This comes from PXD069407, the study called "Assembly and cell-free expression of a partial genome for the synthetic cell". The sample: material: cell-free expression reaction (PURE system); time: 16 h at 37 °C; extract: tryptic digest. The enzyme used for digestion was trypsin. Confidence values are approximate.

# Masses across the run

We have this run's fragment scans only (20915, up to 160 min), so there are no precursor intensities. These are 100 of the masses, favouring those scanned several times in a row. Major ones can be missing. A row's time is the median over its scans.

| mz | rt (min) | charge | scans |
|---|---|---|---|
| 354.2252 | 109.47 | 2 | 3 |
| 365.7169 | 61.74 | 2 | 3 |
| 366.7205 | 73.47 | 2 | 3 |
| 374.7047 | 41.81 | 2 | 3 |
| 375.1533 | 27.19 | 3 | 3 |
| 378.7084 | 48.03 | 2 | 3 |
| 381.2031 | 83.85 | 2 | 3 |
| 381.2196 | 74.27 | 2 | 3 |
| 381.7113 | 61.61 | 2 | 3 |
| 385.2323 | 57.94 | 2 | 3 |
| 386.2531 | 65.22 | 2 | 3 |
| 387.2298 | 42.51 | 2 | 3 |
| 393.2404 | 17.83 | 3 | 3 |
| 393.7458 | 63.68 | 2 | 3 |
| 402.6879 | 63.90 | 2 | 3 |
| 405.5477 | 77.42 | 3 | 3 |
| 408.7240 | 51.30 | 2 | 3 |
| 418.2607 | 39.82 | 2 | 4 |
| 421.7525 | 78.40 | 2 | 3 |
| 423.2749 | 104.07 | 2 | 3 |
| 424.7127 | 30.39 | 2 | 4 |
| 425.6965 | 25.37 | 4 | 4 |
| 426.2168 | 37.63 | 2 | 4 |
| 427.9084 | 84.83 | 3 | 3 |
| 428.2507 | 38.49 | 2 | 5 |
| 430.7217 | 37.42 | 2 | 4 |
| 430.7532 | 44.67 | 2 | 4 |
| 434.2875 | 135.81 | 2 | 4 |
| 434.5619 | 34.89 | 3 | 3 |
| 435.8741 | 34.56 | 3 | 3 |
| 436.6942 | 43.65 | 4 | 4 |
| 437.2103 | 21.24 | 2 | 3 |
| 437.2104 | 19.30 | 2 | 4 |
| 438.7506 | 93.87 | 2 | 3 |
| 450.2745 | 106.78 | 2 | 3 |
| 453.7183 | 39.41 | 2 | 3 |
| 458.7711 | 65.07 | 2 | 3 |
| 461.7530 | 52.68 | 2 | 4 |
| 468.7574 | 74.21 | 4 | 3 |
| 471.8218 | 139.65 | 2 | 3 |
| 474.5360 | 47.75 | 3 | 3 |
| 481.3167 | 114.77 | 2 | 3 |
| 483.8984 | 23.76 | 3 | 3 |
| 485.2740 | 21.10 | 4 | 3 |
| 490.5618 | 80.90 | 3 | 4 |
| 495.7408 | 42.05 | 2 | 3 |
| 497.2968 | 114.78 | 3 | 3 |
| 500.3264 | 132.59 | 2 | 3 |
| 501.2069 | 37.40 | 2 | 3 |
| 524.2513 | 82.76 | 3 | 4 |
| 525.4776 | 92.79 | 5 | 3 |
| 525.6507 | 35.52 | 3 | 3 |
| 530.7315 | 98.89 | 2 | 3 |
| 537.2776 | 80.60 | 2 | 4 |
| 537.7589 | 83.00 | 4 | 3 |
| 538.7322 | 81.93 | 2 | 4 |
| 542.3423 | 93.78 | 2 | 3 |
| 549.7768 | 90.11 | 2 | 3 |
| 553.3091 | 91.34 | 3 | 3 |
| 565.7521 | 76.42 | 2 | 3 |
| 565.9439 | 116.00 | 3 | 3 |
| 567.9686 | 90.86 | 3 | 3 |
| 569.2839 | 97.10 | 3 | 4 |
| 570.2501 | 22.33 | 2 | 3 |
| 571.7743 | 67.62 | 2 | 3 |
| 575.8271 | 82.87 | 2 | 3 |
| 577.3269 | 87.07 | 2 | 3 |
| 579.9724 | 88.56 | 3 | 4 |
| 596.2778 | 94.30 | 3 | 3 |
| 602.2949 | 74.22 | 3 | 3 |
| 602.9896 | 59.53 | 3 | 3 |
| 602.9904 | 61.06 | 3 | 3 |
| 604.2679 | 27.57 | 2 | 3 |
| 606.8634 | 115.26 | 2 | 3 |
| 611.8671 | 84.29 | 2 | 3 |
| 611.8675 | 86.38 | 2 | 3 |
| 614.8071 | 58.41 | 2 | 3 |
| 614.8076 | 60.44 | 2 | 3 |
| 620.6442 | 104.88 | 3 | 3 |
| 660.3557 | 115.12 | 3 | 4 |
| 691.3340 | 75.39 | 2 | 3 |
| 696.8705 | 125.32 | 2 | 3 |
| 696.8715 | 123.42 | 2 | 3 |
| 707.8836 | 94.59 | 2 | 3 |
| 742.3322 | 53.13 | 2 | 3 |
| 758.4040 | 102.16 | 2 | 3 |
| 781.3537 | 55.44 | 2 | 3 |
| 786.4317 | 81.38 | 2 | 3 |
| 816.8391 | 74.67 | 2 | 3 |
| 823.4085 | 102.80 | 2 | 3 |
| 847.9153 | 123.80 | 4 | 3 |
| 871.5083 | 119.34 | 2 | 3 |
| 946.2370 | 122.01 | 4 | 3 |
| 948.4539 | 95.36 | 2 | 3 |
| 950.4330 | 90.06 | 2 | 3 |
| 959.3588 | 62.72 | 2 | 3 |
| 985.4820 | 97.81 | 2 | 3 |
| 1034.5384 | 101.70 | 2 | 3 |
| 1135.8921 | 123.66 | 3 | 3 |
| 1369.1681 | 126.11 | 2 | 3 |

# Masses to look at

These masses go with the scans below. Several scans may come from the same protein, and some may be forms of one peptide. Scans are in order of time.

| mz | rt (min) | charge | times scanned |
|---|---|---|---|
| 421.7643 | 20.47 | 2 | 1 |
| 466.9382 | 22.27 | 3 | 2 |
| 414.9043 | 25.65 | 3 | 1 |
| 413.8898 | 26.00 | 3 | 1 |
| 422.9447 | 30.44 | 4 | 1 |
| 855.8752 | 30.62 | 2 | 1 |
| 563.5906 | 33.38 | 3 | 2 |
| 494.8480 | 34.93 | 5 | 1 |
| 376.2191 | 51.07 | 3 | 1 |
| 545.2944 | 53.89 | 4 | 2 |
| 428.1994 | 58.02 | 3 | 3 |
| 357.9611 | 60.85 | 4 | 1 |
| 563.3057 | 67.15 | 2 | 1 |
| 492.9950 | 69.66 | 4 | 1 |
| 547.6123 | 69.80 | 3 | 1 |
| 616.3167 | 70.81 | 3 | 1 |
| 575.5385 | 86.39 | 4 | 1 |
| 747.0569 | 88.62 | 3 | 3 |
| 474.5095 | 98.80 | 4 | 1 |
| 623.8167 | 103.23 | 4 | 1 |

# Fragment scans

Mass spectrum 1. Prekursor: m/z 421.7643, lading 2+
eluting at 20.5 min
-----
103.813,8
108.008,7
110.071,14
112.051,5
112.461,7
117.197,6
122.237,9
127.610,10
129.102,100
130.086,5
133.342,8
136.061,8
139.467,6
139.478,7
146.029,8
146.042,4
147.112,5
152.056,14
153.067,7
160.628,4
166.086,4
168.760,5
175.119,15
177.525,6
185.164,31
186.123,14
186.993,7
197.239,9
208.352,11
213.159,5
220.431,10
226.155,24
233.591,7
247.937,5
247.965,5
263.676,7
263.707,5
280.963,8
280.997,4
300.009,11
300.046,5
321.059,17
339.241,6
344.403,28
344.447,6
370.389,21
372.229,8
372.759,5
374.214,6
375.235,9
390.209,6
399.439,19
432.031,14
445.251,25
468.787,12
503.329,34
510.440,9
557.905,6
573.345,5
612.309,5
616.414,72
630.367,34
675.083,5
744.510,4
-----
Ion assignments: y1+ = 175.12, y4+ = 374.21, y5+ = 445.25, y6+ = 573.35, y7+ = 630.37, y8++ = 372.23, b2+ = 213.16, b5-H2O++ = 226.16, a2+ = 185.16
Match: VLGKAGAAR
Estimated confidence: high, 99%
Lower-ranked matches: none found
Source protein: Large ribosomal subunit protein uL2 (rplB, P60424, Escherichia coli)

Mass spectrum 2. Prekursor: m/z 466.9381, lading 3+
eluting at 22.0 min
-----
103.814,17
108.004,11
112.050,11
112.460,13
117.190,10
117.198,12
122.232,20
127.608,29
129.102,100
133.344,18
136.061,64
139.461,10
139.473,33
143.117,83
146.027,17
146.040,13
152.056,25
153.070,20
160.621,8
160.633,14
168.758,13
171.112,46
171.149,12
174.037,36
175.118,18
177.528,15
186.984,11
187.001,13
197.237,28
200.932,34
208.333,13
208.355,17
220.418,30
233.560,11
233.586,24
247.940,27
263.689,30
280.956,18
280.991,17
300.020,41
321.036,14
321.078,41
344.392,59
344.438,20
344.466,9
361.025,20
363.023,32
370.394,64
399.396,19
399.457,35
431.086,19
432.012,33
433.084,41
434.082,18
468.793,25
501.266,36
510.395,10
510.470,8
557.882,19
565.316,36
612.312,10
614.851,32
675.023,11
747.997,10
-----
Ion assignments: y1+ = 175.12, y9++ = 501.27, y10++ = 565.32, y11++ = 614.85, b2+ = 171.11, a2+ = 143.12
Match: AVVKCKPTSPGRR
Estimated confidence: fairly high, 90%
Lower-ranked matches: none found
Source protein: Large ribosomal subunit protein uL2 (rplB, P60424, Escherichia coli)

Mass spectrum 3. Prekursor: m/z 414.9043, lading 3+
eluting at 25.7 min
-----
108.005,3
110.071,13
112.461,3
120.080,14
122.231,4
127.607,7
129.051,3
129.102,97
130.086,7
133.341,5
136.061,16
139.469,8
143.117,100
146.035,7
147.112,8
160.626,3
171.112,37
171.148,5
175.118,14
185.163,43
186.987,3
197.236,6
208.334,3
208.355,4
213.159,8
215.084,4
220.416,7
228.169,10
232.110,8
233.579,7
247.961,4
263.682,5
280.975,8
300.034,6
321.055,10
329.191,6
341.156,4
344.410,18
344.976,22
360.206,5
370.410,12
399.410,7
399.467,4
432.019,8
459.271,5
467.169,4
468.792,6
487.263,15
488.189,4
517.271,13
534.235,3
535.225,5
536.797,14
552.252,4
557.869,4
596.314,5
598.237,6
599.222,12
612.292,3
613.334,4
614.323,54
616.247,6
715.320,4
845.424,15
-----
Relative to scan 2, this peptide measures about 156.10 Da lighter. Shared peaks include scan 2's b2+ and y1+. Shifted by that mass, divided by the ion's charge: that scan's y10++ to 487.26 (y9++ here), y11++ to 536.80 (y10++ here).
Ion assignments: y1+ = 175.12, y3+ = 329.19, y5+ = 517.27, y6+ = 614.32, y8+ = 845.42, y9++ = 487.26, y10++ = 536.80, b2+ = 171.11, y6-H2O+ = 596.31, a2+ = 143.12, int. KCK = 360.21, int. VKCK = 459.27
Match: AVVKCKPTSPGR
Estimated confidence: high, 99%
Lower-ranked matches: none found
Source protein: Large ribosomal subunit protein uL2 (rplB, P60424, Escherichia coli)

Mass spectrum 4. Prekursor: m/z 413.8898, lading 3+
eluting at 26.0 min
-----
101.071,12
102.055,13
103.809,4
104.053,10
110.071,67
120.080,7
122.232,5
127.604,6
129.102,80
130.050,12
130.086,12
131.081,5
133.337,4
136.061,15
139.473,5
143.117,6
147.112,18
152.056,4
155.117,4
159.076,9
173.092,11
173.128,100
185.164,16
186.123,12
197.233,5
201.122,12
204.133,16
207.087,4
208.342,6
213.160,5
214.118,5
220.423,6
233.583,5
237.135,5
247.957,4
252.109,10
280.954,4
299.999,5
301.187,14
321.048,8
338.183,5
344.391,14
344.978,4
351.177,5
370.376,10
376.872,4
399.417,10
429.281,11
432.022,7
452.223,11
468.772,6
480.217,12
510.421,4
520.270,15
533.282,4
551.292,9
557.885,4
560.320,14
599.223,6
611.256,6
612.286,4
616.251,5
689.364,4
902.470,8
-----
Ion assignments: y1+ = 147.11, y2+ = 204.13, y3+ = 301.19, y4+ = 429.28, y5+ = 560.32, y6+ = 689.36, y8+ = 902.47, y9++ = 520.27, b2+ = 201.12, b3+ = 338.18, b4+ = 452.22, b5+ = 551.29, y1-H2O+ = 129.10, y1-NH3+ = 130.09, y2-H2O+ = 186.12, b5-H2O+ = 533.28, a2+ = 173.13, int. NV = 214.12, int. VH = 237.14, int. HN = 252.11, int. VHN = 351.18, int. HNVE = 480.22, imm. E = 102.06, imm. M = 104.05, imm. H = 110.07
Match: TVHNVEMKPGK
Estimated confidence: high, 99%
Lower-ranked matches: none found
Source protein: Large ribosomal subunit protein uL2 (rplB, P60424, Escherichia coli)

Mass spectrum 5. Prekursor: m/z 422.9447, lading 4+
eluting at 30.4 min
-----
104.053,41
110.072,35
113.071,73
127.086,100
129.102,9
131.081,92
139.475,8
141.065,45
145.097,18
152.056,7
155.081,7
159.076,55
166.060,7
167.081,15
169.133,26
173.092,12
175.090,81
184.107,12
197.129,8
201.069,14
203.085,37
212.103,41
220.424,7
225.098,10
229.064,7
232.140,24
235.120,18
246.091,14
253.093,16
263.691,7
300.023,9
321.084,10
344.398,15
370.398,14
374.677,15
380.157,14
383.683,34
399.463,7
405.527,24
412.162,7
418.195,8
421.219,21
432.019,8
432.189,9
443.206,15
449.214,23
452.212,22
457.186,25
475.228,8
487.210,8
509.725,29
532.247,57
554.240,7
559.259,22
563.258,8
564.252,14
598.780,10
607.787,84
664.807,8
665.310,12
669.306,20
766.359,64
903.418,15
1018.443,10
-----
Ion assignments: y2+ = 232.14, y5+ = 475.23, y6+ = 532.25, y7+ = 669.31, y8+ = 766.36, y8++ = 383.68, y9+ = 903.42, y9++ = 452.21, y10+ = 1018.44, y10++ = 509.73, y11++ = 559.26, y12++ = 607.79, y12+++ = 405.53, y13++ = 664.81, b2+ = 159.08, y8-H2O++ = 374.68, y9-H2O++ = 443.21, y12-H2O++ = 598.78, b2-H2O+ = 141.07, b3-H2O+ = 212.10, b5-H2O+ = 457.19, b6-H2O+ = 554.24, a2+ = 131.08, int. TA-CO = 145.10, int. TA-H2O = 155.08, int. PV-CO = 169.13, int. TA = 173.09, int. AM-CO = 175.09, int. PV = 197.13, int. AM = 203.09, int. DH-CO = 225.10, int. HP = 235.12, int. MN = 246.09, int. DH = 253.09, int. PVDH = 449.21, imm. M = 104.05, imm. H = 110.07, y13++ isotope = 665.31
Match: GTAMNPVDHPHGGGEGR
Estimated confidence: high, 99%
Lower-ranked matches: none found
Source protein: Large ribosomal subunit protein uL2 (rplB, P60424, Escherichia coli)

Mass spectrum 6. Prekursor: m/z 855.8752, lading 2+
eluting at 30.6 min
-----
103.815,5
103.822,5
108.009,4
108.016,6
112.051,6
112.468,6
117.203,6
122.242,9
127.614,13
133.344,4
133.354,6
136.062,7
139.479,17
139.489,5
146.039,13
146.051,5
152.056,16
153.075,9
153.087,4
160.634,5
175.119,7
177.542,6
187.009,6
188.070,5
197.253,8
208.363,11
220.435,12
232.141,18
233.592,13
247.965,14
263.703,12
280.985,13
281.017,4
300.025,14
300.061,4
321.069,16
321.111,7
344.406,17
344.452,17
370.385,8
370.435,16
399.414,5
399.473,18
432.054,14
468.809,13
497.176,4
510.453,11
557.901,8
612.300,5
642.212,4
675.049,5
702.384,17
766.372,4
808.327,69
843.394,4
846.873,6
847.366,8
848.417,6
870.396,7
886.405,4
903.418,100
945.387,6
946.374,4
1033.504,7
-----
Ion assignments: nothing assigned
Match: unidentified

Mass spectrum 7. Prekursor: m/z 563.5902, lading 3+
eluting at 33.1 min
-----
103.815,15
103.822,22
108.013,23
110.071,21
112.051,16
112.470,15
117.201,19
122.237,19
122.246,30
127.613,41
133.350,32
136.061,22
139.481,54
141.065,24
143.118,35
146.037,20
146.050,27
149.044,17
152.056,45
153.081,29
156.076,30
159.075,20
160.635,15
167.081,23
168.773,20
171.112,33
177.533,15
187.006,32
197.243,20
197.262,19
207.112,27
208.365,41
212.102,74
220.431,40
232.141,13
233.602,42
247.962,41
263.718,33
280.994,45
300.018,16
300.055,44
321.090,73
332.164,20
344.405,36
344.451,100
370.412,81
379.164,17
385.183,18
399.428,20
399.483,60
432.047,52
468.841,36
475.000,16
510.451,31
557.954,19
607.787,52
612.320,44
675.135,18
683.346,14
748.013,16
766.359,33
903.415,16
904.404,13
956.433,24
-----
Same neutral mass as scan 5, in a different charge state, but 3 min later. Shared peaks include scan 5's b2+, y2+, y8+, y9+ and y12++.
Ion assignments: y2+ = 232.14, y8+ = 766.36, y9+ = 903.42, y12++ = 607.79, b2+ = 159.08, b2-H2O+ = 141.07, b3-H2O+ = 212.10, imm. H = 110.07
Match: GTAMNPVDHPHGGGEGR
Estimated confidence: fairly high, 90%
Lower-ranked matches: none found
Source protein: Large ribosomal subunit protein uL2 (rplB, P60424, Escherichia coli)

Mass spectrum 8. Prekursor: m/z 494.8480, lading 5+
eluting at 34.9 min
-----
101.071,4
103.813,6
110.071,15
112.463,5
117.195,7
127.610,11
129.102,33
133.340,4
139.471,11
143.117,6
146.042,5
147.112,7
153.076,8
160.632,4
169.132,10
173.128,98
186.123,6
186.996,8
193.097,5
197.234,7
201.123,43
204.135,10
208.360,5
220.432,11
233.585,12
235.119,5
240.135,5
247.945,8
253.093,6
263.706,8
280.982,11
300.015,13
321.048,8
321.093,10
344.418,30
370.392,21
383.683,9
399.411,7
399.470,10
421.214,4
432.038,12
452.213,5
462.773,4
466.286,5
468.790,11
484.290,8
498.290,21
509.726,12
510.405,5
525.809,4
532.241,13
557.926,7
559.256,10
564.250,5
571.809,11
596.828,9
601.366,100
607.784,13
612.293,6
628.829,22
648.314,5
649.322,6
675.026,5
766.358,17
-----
Against scan 5, the neutral mass is about 781.45 Da heavier. Shared peaks include that scan's y6+, y8+, y8++, y9++, y10++, y11++ and y12++.
Ion assignments: y6+ = 532.24, y8+ = 766.36, y8++ = 383.68, y9++ = 452.21, y10++ = 509.73, y11++ = 559.26, y12++ = 607.78, b9++ = 462.77, b10++ = 498.29, b11++ = 571.81, b12++ = 628.83, a2+ = 129.10, imm. H = 110.07
Match: GVRPTVRGTAM(ox)NPVDHPHGGGEGR
Estimated confidence: fairly high, 90%
Lower-ranked matches: none found
Source protein: Large ribosomal subunit protein uL2 (rplB, P60424, Escherichia coli)

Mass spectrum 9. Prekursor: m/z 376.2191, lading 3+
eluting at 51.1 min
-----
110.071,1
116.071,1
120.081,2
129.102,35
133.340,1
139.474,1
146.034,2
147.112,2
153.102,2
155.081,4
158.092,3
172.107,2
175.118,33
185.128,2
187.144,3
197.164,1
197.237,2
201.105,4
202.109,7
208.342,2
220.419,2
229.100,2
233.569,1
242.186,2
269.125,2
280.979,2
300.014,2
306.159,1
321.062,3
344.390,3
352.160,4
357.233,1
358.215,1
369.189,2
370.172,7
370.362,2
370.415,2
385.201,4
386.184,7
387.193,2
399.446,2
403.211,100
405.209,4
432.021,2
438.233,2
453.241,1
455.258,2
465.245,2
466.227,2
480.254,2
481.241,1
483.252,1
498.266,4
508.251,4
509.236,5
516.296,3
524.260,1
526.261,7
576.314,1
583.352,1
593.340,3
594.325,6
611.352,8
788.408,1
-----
Ion assignments: y1+ = 175.12, y2+ = 306.16, y3+ = 403.21, y3++ = 202.11, y4+ = 516.30, y7+ = 788.41, b2+ = 242.19, b6+ = 611.35, y1-NH3+ = 158.09, y3-H2O+ = 385.20, y3-NH3+ = 386.18, b6-H2O+ = 593.34, b6-NH3+ = 594.33, a6+ = 583.35, int. PG = 155.08, int. PM-CO = 201.11, int. PM = 229.10, int. PGN = 269.13, int. PGNT = 370.17, int. PGNTL = 483.25
Match: IKPGNTLPMR
Estimated confidence: high, 98%
Lower-ranked matches: none found
Source protein: Large ribosomal subunit protein uL2 (rplB, P60424, Escherichia coli)

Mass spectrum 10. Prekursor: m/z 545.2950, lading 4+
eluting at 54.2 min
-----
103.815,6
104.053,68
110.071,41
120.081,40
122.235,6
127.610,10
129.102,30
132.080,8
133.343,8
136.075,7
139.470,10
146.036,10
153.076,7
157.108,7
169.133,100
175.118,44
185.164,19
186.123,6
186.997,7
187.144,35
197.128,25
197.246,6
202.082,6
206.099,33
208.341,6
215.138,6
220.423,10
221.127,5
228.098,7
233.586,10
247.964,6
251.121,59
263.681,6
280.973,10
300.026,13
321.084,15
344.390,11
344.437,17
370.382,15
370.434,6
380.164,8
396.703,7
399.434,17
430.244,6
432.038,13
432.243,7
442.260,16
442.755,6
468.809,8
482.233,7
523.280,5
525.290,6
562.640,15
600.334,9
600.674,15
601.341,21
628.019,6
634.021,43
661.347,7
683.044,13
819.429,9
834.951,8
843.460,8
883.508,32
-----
Ion assignments: y1+ = 175.12, y6+ = 601.34, y9+ = 883.51, y9++ = 442.26, y15++ = 819.43, y19+++ = 661.35, b2+ = 197.13, b8++ = 396.70, y1-H2O+ = 157.11, a2+ = 169.13, imm. M = 104.05, imm. H = 110.07
Match: PVGSTVHNVEM(ox)KPGKGGQLAR
Estimated confidence: low, 45%
Lower-ranked matches: none found
Source protein: Large ribosomal subunit protein uL2 (rplB, P60424, Escherichia coli), if the peptide is right

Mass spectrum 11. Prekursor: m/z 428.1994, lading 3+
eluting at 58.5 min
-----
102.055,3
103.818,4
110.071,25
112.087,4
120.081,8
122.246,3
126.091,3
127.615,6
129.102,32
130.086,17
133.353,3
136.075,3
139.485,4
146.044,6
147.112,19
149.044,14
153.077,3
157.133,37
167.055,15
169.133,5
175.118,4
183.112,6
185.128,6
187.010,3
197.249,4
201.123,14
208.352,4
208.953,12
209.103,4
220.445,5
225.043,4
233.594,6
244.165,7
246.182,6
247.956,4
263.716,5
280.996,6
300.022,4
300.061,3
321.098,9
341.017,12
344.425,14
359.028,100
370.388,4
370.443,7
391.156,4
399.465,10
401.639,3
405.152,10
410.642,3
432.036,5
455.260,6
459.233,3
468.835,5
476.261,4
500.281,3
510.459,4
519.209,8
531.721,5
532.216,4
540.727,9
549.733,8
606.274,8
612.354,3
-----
Ion assignments: nothing assigned
Match: unidentified

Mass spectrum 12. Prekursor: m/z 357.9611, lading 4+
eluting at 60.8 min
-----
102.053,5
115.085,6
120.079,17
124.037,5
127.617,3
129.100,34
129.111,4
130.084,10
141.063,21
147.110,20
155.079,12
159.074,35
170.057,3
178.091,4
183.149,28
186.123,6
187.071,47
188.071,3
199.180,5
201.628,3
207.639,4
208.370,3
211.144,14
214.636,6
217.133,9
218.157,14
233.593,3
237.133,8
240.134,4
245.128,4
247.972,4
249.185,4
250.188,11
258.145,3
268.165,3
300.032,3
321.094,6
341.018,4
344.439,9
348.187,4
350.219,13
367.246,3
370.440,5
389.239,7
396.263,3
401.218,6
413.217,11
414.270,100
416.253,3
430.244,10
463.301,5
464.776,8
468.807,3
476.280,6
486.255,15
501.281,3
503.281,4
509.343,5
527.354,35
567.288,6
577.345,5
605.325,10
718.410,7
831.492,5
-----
Ion assignments: y1+ = 147.11, y3+ = 348.19, y4+ = 476.28, y5+ = 605.33, y6+ = 718.41, y7+ = 831.49, y7++ = 416.25, y8++ = 464.78, b2+ = 186.12, b4+ = 430.24, b5+ = 501.28, y1-NH3+ = 130.08, b4-NH3+ = 413.22, imm. F = 120.08
Match: GKPFAPLLEKNSK
Estimated confidence: high, 99%
Lower-ranked matches: none found
Source protein: Large ribosomal subunit protein uL2 (rplB, P60424, Escherichia coli)

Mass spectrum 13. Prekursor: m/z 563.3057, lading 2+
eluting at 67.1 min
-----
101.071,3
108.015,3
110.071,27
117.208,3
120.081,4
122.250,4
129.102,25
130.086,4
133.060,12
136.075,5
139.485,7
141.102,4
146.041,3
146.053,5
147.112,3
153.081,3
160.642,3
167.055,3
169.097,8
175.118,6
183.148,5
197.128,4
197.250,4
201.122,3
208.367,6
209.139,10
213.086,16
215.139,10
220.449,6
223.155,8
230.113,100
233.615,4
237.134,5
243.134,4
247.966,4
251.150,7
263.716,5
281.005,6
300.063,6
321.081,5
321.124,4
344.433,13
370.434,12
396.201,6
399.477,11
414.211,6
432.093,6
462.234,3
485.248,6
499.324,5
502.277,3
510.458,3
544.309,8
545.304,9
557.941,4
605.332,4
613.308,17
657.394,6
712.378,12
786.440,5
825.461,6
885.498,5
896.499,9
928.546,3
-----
Ion assignments: y1+ = 133.06, y2+ = 230.11, b2+ = 251.15, b3+ = 414.21, b4+ = 485.25, b5+ = 613.31, b6+ = 712.38, b7+ = 825.46, b8+ = 896.50, y2-NH3+ = 213.09, b3-H2O+ = 396.20, a2+ = 223.16, int. AP-CO = 141.10, int. AP = 169.10, int. YAQV = 462.23, imm. Q = 101.07, imm. H = 110.07, imm. Y = 136.08
Match: HIYAQVIAPN
Estimated confidence: high, 99%
Lower-ranked matches: none found
Source protein: Large ribosomal subunit protein uL18 (rplR, P0C020, Escherichia coli)

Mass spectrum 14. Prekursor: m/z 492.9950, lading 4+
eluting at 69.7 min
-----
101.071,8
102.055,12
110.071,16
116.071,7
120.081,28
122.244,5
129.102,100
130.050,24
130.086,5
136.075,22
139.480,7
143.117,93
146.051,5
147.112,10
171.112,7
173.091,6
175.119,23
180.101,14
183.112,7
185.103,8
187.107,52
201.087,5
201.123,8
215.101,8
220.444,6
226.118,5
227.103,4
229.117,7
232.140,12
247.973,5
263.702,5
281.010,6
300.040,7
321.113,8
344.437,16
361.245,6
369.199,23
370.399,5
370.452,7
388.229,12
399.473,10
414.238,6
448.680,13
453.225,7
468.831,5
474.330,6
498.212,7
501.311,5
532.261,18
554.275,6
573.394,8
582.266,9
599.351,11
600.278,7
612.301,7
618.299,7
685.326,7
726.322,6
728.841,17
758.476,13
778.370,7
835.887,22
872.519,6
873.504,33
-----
Ion assignments: y1+ = 175.12, y2+ = 232.14, y3+ = 369.20, y3++ = 185.10, y4+ = 532.26, y9++ = 554.28, y11++ = 685.33, y12++ = 728.84, y13++ = 778.37, y14++ = 835.89, b2+ = 171.11, b4+ = 414.24, a2+ = 143.12, imm. Q = 101.07, imm. H = 110.07, imm. F = 120.08, imm. Y = 136.08
Match: GIKDVSFDRSGFQYHGR
Estimated confidence: fairly high, 90%
Lower-ranked matches: none found
Source protein: Large ribosomal subunit protein uL18 (rplR, P0C020, Escherichia coli)

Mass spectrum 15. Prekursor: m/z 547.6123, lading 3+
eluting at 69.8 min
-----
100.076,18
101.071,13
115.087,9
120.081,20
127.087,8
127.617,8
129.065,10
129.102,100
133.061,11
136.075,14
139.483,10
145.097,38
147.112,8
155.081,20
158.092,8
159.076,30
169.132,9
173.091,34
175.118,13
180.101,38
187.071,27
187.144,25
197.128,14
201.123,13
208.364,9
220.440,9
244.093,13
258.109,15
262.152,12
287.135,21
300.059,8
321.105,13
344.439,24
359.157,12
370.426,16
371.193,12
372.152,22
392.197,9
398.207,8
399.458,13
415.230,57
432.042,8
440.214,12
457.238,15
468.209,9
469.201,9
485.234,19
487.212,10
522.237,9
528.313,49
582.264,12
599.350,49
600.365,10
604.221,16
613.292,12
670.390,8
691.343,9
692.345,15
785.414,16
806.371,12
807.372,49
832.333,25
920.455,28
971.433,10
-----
Ion assignments: y1+ = 133.06, y3+ = 287.14, y4+ = 415.23, y5+ = 528.31, y6+ = 599.35, y7+ = 670.39, y8+ = 785.41, b2+ = 129.07, b3+ = 244.09, b4+ = 372.15, b5+ = 485.23, b6+ = 613.29, b10+ = 971.43, y4-NH3+ = 398.21, b5-NH3+ = 468.21, a2+ = 101.07, a5+ = 457.24, int. DAA = 258.11, int. SGVD = 359.16, int. DAAI = 371.19
Match: AGDQIQSGVDAAIKPGN
Estimated confidence: high, 99%
Lower-ranked matches: none found
Source protein: Large ribosomal subunit protein uL2 (rplB, P60424, Escherichia coli)

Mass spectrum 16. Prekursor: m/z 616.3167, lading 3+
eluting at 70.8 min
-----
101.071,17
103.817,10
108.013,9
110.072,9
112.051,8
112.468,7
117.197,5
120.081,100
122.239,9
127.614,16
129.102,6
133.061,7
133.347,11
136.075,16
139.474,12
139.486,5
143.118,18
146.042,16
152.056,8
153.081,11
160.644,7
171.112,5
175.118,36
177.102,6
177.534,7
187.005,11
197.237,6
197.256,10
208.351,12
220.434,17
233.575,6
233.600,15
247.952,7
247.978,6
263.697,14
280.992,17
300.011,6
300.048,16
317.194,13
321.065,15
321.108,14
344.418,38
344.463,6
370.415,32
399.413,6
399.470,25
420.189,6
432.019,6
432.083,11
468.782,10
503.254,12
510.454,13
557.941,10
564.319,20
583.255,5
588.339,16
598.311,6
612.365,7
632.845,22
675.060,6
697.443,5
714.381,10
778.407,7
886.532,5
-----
Ion assignments: y1+ = 175.12, y3+ = 317.19, y5+ = 503.25, y11++ = 564.32, y12++ = 632.85, y13++ = 714.38, y14++ = 778.41, b4+ = 420.19, b5+ = 583.26, imm. Q = 101.07, imm. H = 110.07, imm. F = 120.08, imm. Y = 136.08
Match: SGFQYHGRVQALADAAR
Estimated confidence: fairly high, 90%
Lower-ranked matches: none found
Source protein: Large ribosomal subunit protein uL18 (rplR, P0C020, Escherichia coli)

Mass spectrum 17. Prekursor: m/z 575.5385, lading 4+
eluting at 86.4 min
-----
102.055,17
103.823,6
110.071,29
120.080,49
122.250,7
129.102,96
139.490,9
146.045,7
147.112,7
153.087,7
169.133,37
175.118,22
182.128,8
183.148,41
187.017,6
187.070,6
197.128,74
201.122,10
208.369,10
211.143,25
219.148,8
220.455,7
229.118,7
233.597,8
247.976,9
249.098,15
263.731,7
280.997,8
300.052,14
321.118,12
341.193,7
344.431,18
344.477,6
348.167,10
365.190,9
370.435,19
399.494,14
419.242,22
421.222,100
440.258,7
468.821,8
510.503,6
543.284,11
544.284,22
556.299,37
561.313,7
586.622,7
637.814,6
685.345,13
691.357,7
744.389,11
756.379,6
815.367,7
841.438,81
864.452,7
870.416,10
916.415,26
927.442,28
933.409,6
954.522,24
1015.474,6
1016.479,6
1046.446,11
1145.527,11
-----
Ion assignments: y1+ = 175.12, y3+ = 419.24, y4+ = 556.30, y5+ = 685.35, y5+++ = 229.12, y6+ = 756.38, y7+ = 870.42, y8+ = 927.44, b5+ = 543.28, b10++ = 544.28, b2-NH3+ = 211.14, imm. E = 102.06, imm. H = 110.07
Match: KVEADCRATLGEVGNAEHMLR
Estimated confidence: fairly high, 90%
Lower-ranked matches: none found
Source protein: Large ribosomal subunit protein uL2 (rplB, P60424, Escherichia coli)

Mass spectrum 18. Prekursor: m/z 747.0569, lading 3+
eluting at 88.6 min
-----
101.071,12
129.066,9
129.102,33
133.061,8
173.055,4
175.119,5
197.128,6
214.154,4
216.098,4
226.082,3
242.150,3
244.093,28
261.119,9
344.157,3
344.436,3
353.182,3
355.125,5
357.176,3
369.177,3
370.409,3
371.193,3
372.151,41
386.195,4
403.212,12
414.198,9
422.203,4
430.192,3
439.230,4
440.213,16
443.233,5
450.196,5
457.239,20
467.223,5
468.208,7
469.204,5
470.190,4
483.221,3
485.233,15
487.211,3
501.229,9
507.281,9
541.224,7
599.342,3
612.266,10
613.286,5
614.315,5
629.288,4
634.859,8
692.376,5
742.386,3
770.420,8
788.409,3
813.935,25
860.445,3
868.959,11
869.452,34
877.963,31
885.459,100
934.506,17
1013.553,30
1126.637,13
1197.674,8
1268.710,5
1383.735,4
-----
Relative to scan 15, the neutral mass is about 598.33 Da heavier. The peaks in common include that scan's b2+, b3+, b4+ and b5+. Shifted by that mass: that scan's y3+ to 885.46 (y8+ here), y4+ to 1013.55 (y9+ here), y5+ to 1126.64 (y10+ here), y6+ to 1197.67 (y11+ here), y7+ to 1268.71 (y12+ here).
Ion assignments: y1+ = 175.12, y3+ = 403.21, y7+ = 788.41, y8+ = 885.46, y8++ = 443.23, y9+ = 1013.55, y9++ = 507.28, y10+ = 1126.64, y11+ = 1197.67, y11++ = 599.34, y12+ = 1268.71, y12++ = 634.86, y13+ = 1383.74, y13++ = 692.38, y15++ = 770.42, y16++ = 813.94, y17++ = 877.96, y18++ = 934.51, b2+ = 129.07, b3+ = 244.09, b4+ = 372.15, b5+ = 485.23, y7-NH3++ = 386.20, y17-H2O++ = 868.96, y17-NH3++ = 869.45, b3-H2O+ = 226.08, b4-NH3+ = 355.13, b5-H2O+ = 467.22, b5-NH3+ = 468.21, a2+ = 101.07, a3+ = 216.10, a4+ = 344.16, a5+ = 457.24, int. GD = 173.06, int. QI-CO = 214.15, int. QI = 242.15, int. DQI = 357.18, int. DAAI = 371.19, int. GDQI = 414.20
Match: AGDQIQSGVDAAIKPGNTLPMR
Estimated confidence: high, 99%
Lower-ranked matches: none found
Source protein: Large ribosomal subunit protein uL2 (rplB, P60424, Escherichia coli)

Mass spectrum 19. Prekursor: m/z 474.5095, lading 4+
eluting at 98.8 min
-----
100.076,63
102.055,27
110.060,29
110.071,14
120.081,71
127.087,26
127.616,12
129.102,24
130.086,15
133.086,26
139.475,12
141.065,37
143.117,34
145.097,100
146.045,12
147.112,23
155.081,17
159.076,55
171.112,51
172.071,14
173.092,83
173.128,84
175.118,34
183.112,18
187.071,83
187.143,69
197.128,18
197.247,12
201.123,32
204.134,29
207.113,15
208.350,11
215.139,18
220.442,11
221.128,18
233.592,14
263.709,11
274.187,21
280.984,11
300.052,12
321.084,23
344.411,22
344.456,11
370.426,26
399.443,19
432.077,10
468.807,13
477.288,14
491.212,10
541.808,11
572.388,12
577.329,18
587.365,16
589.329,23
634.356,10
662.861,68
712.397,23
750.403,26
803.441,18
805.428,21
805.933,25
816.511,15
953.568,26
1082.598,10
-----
Ion assignments: y1+ = 147.11, y2+ = 204.13, y5+ = 572.39, y7+ = 816.51, y8+ = 953.57, y8++ = 477.29, y9++ = 541.81, y10++ = 577.33, y11++ = 634.36, y12++ = 662.86, y13++ = 712.40, y15++ = 805.43, b2+ = 173.09, y1-H2O+ = 129.10, y1-NH3+ = 130.09, b2-H2O+ = 155.08, a2+ = 145.10, imm. E = 102.06, imm. H = 110.07, y15++ isotope = 805.93
Match: ATLGEVGNAEHMLRVLGK
Estimated confidence: high, 99%
Lower-ranked matches: none found
Source protein: Large ribosomal subunit protein uL2 (rplB, P60424, Escherichia coli)

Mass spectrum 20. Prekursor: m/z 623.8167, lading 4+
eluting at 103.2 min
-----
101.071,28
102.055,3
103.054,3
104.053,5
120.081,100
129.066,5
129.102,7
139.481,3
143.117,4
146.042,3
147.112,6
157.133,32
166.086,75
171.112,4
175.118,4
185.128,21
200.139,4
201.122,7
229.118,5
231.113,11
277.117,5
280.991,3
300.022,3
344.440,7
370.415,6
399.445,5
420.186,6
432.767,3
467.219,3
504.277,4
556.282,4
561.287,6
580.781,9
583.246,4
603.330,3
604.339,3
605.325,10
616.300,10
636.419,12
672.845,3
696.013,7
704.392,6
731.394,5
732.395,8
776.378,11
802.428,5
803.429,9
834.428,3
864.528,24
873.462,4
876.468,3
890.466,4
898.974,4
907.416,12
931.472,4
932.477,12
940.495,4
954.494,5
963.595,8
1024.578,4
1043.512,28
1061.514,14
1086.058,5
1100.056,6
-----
Ion assignments: y1+ = 166.09, b4+ = 420.19, b5+ = 583.25, b8++ = 467.22, b10++ = 580.78, b11++ = 616.30, b12++ = 672.85, b20++ = 1043.51, b20+++ = 696.01, b21++ = 1100.06, y2-NH3+ = 277.12, y7-H2O+ = 802.43, y8-H2O+ = 873.46, int. AG = 129.07, int. GL-CO = 143.12, int. AL-CO = 157.13, int. GL = 171.11, int. AL = 185.13, imm. Q = 101.07, imm. E = 102.06, imm. F = 120.08
Match: SGFQYHGRVQALADAAREAGLQF
Estimated confidence: fairly high, 90%
Lower-ranked matches: none found
Source protein: Large ribosomal subunit protein uL18 (rplR, P0C020, Escherichia coli)

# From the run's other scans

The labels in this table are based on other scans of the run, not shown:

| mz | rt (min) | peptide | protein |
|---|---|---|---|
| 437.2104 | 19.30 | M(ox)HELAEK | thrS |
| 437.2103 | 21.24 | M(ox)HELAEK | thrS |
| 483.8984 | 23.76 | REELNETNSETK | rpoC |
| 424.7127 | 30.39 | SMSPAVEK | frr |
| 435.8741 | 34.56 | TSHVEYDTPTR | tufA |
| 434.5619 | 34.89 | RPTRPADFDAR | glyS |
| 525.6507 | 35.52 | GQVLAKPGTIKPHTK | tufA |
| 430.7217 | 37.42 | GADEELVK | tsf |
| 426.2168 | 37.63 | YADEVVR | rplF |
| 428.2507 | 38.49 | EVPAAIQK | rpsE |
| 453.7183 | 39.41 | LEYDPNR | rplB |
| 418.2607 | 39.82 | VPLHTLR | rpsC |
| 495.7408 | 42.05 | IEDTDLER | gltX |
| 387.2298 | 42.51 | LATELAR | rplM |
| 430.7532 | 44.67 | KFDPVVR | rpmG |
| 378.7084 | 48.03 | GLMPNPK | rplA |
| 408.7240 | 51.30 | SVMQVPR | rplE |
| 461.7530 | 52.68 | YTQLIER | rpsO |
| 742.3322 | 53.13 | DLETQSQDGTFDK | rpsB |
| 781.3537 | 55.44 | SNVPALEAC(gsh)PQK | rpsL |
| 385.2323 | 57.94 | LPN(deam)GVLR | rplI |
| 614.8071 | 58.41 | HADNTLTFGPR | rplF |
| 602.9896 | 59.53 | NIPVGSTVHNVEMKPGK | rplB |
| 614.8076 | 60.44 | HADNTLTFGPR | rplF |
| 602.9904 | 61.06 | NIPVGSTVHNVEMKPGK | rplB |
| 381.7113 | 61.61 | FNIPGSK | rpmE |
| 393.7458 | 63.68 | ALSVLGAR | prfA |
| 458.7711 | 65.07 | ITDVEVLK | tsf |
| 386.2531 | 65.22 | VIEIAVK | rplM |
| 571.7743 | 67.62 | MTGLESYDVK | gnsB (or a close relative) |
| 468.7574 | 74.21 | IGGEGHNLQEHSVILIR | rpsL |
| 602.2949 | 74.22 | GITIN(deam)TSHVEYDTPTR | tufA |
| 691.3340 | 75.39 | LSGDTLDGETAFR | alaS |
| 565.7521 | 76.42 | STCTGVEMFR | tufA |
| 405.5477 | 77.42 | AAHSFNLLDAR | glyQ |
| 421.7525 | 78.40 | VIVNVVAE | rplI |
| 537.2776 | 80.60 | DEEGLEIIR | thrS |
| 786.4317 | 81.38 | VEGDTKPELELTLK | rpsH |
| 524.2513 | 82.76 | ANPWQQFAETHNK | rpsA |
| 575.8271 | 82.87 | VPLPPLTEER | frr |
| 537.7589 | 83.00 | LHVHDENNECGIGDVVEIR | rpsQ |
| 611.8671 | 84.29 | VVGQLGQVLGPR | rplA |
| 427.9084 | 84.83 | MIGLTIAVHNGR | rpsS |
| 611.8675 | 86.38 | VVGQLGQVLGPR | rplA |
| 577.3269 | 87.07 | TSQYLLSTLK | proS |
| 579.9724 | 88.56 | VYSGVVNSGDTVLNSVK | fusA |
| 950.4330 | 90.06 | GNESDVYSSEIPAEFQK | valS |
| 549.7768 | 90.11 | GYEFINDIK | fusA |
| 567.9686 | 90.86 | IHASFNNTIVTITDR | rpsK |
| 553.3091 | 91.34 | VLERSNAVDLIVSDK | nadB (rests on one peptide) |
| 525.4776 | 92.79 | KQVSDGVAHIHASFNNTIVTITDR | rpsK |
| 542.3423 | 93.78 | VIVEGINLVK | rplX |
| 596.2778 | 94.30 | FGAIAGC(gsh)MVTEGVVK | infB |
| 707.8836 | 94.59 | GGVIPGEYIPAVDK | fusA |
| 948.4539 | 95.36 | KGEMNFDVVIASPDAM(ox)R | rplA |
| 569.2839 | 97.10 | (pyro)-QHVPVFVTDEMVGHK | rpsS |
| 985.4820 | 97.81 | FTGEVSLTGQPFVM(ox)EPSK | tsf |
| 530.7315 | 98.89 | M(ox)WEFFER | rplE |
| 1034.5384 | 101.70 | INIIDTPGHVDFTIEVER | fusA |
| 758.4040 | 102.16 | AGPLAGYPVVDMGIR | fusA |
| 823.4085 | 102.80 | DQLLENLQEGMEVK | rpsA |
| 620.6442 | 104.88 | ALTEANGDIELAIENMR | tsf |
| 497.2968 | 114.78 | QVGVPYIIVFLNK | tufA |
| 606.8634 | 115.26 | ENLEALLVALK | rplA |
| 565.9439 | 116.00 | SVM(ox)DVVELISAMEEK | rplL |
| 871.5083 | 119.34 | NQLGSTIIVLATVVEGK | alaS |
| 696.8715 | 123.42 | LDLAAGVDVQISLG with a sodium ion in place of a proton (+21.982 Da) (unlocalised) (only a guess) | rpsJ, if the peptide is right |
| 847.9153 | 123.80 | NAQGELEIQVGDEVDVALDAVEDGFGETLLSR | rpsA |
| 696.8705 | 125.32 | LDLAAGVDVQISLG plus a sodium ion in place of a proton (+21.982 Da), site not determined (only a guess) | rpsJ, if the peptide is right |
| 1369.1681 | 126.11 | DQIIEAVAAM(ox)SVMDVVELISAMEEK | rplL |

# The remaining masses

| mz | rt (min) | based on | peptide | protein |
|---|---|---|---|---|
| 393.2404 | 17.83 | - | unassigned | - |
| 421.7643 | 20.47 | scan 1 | VLGKAGAAR | rplB |
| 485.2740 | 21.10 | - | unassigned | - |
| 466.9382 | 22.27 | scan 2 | AVVKCKPTSPGRR | rplB |
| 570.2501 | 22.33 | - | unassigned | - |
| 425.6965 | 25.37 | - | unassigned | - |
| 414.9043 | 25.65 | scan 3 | AVVKCKPTSPGR | rplB |
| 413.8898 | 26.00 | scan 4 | TVHNVEMKPGK | rplB |
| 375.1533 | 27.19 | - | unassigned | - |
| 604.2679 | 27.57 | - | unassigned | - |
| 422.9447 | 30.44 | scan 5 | GTAMNPVDHPHGGGEGR | rplB |
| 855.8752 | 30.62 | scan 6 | unassigned | - |
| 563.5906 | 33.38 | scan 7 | GTAMNPVDHPHGGGEGR | rplB |
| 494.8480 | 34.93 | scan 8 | GVRPTVRGTAM(ox)NPVDHPHGGGEGR | rplB |
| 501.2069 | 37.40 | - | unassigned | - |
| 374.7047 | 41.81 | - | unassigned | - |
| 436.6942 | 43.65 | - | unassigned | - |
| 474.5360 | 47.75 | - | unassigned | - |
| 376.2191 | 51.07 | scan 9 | IKPGNTLPMR | rplB |
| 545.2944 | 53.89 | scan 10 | PVGSTVHNVEM(ox)KPGKGGQLAR (only a guess) | rplB, if the peptide is right |
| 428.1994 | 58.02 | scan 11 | unassigned | - |
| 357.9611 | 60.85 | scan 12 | GKPFAPLLEKNSK | rplB |
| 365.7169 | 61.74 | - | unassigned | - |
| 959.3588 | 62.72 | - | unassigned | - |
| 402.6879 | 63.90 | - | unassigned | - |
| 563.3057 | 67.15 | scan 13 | HIYAQVIAPN | rplR |
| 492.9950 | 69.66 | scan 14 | GIKDVSFDRSGFQYHGR | rplR |
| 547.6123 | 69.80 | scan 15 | AGDQIQSGVDAAIKPGN | rplB |
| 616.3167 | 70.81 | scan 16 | SGFQYHGRVQALADAAR | rplR |
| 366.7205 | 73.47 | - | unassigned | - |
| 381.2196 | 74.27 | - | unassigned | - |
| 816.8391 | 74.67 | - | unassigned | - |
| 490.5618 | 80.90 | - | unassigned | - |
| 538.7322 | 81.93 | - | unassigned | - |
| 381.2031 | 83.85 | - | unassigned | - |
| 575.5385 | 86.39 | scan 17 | KVEADCRATLGEVGNAEHMLR | rplB |
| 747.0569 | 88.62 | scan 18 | AGDQIQSGVDAAIKPGNTLPMR | rplB |
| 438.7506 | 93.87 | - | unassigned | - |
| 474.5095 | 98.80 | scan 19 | ATLGEVGNAEHMLRVLGK | rplB |
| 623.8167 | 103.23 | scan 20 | SGFQYHGRVQALADAAREAGLQF | rplR |
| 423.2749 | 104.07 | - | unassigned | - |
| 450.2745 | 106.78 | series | likely a PEG-type polymer or detergent, one of a series 44.026 Da apart in neutral mass | - |
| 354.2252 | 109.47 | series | likely a PEG-type polymer or detergent, one of a series 44.026 Da apart in neutral mass | - |
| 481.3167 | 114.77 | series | likely a PEG-type polymer or detergent, one of a series 44.026 Da apart in neutral mass | - |
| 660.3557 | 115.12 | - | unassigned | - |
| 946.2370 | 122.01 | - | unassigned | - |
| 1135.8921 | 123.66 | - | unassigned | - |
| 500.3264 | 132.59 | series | likely a PEG-type polymer or detergent, one of a series 44.026 Da apart in neutral mass | - |
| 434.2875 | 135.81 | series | likely a PEG-type polymer or detergent, one of a series 44.026 Da apart in neutral mass | - |
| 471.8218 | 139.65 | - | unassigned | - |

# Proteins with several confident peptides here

- Scans 1, 2, 3, 4, 5, 7, 8, 9, 12, 15, 17, 18 and 19: 12 peptides of Large ribosomal subunit protein uL2 (rplB, P60424, Escherichia coli). These scans cover residues 2-14, 27-39, 112-133, 140-150, 183-212 and 215-238 of its 273 residues. Scan 10 may belong here too.
- Scans 13, 14, 16 and 20: 4 peptides of Large ribosomal subunit protein uL18 (rplR, P0C020, Escherichia coli). These scans cover residues 34-43 and 86-117 of its 117 residues.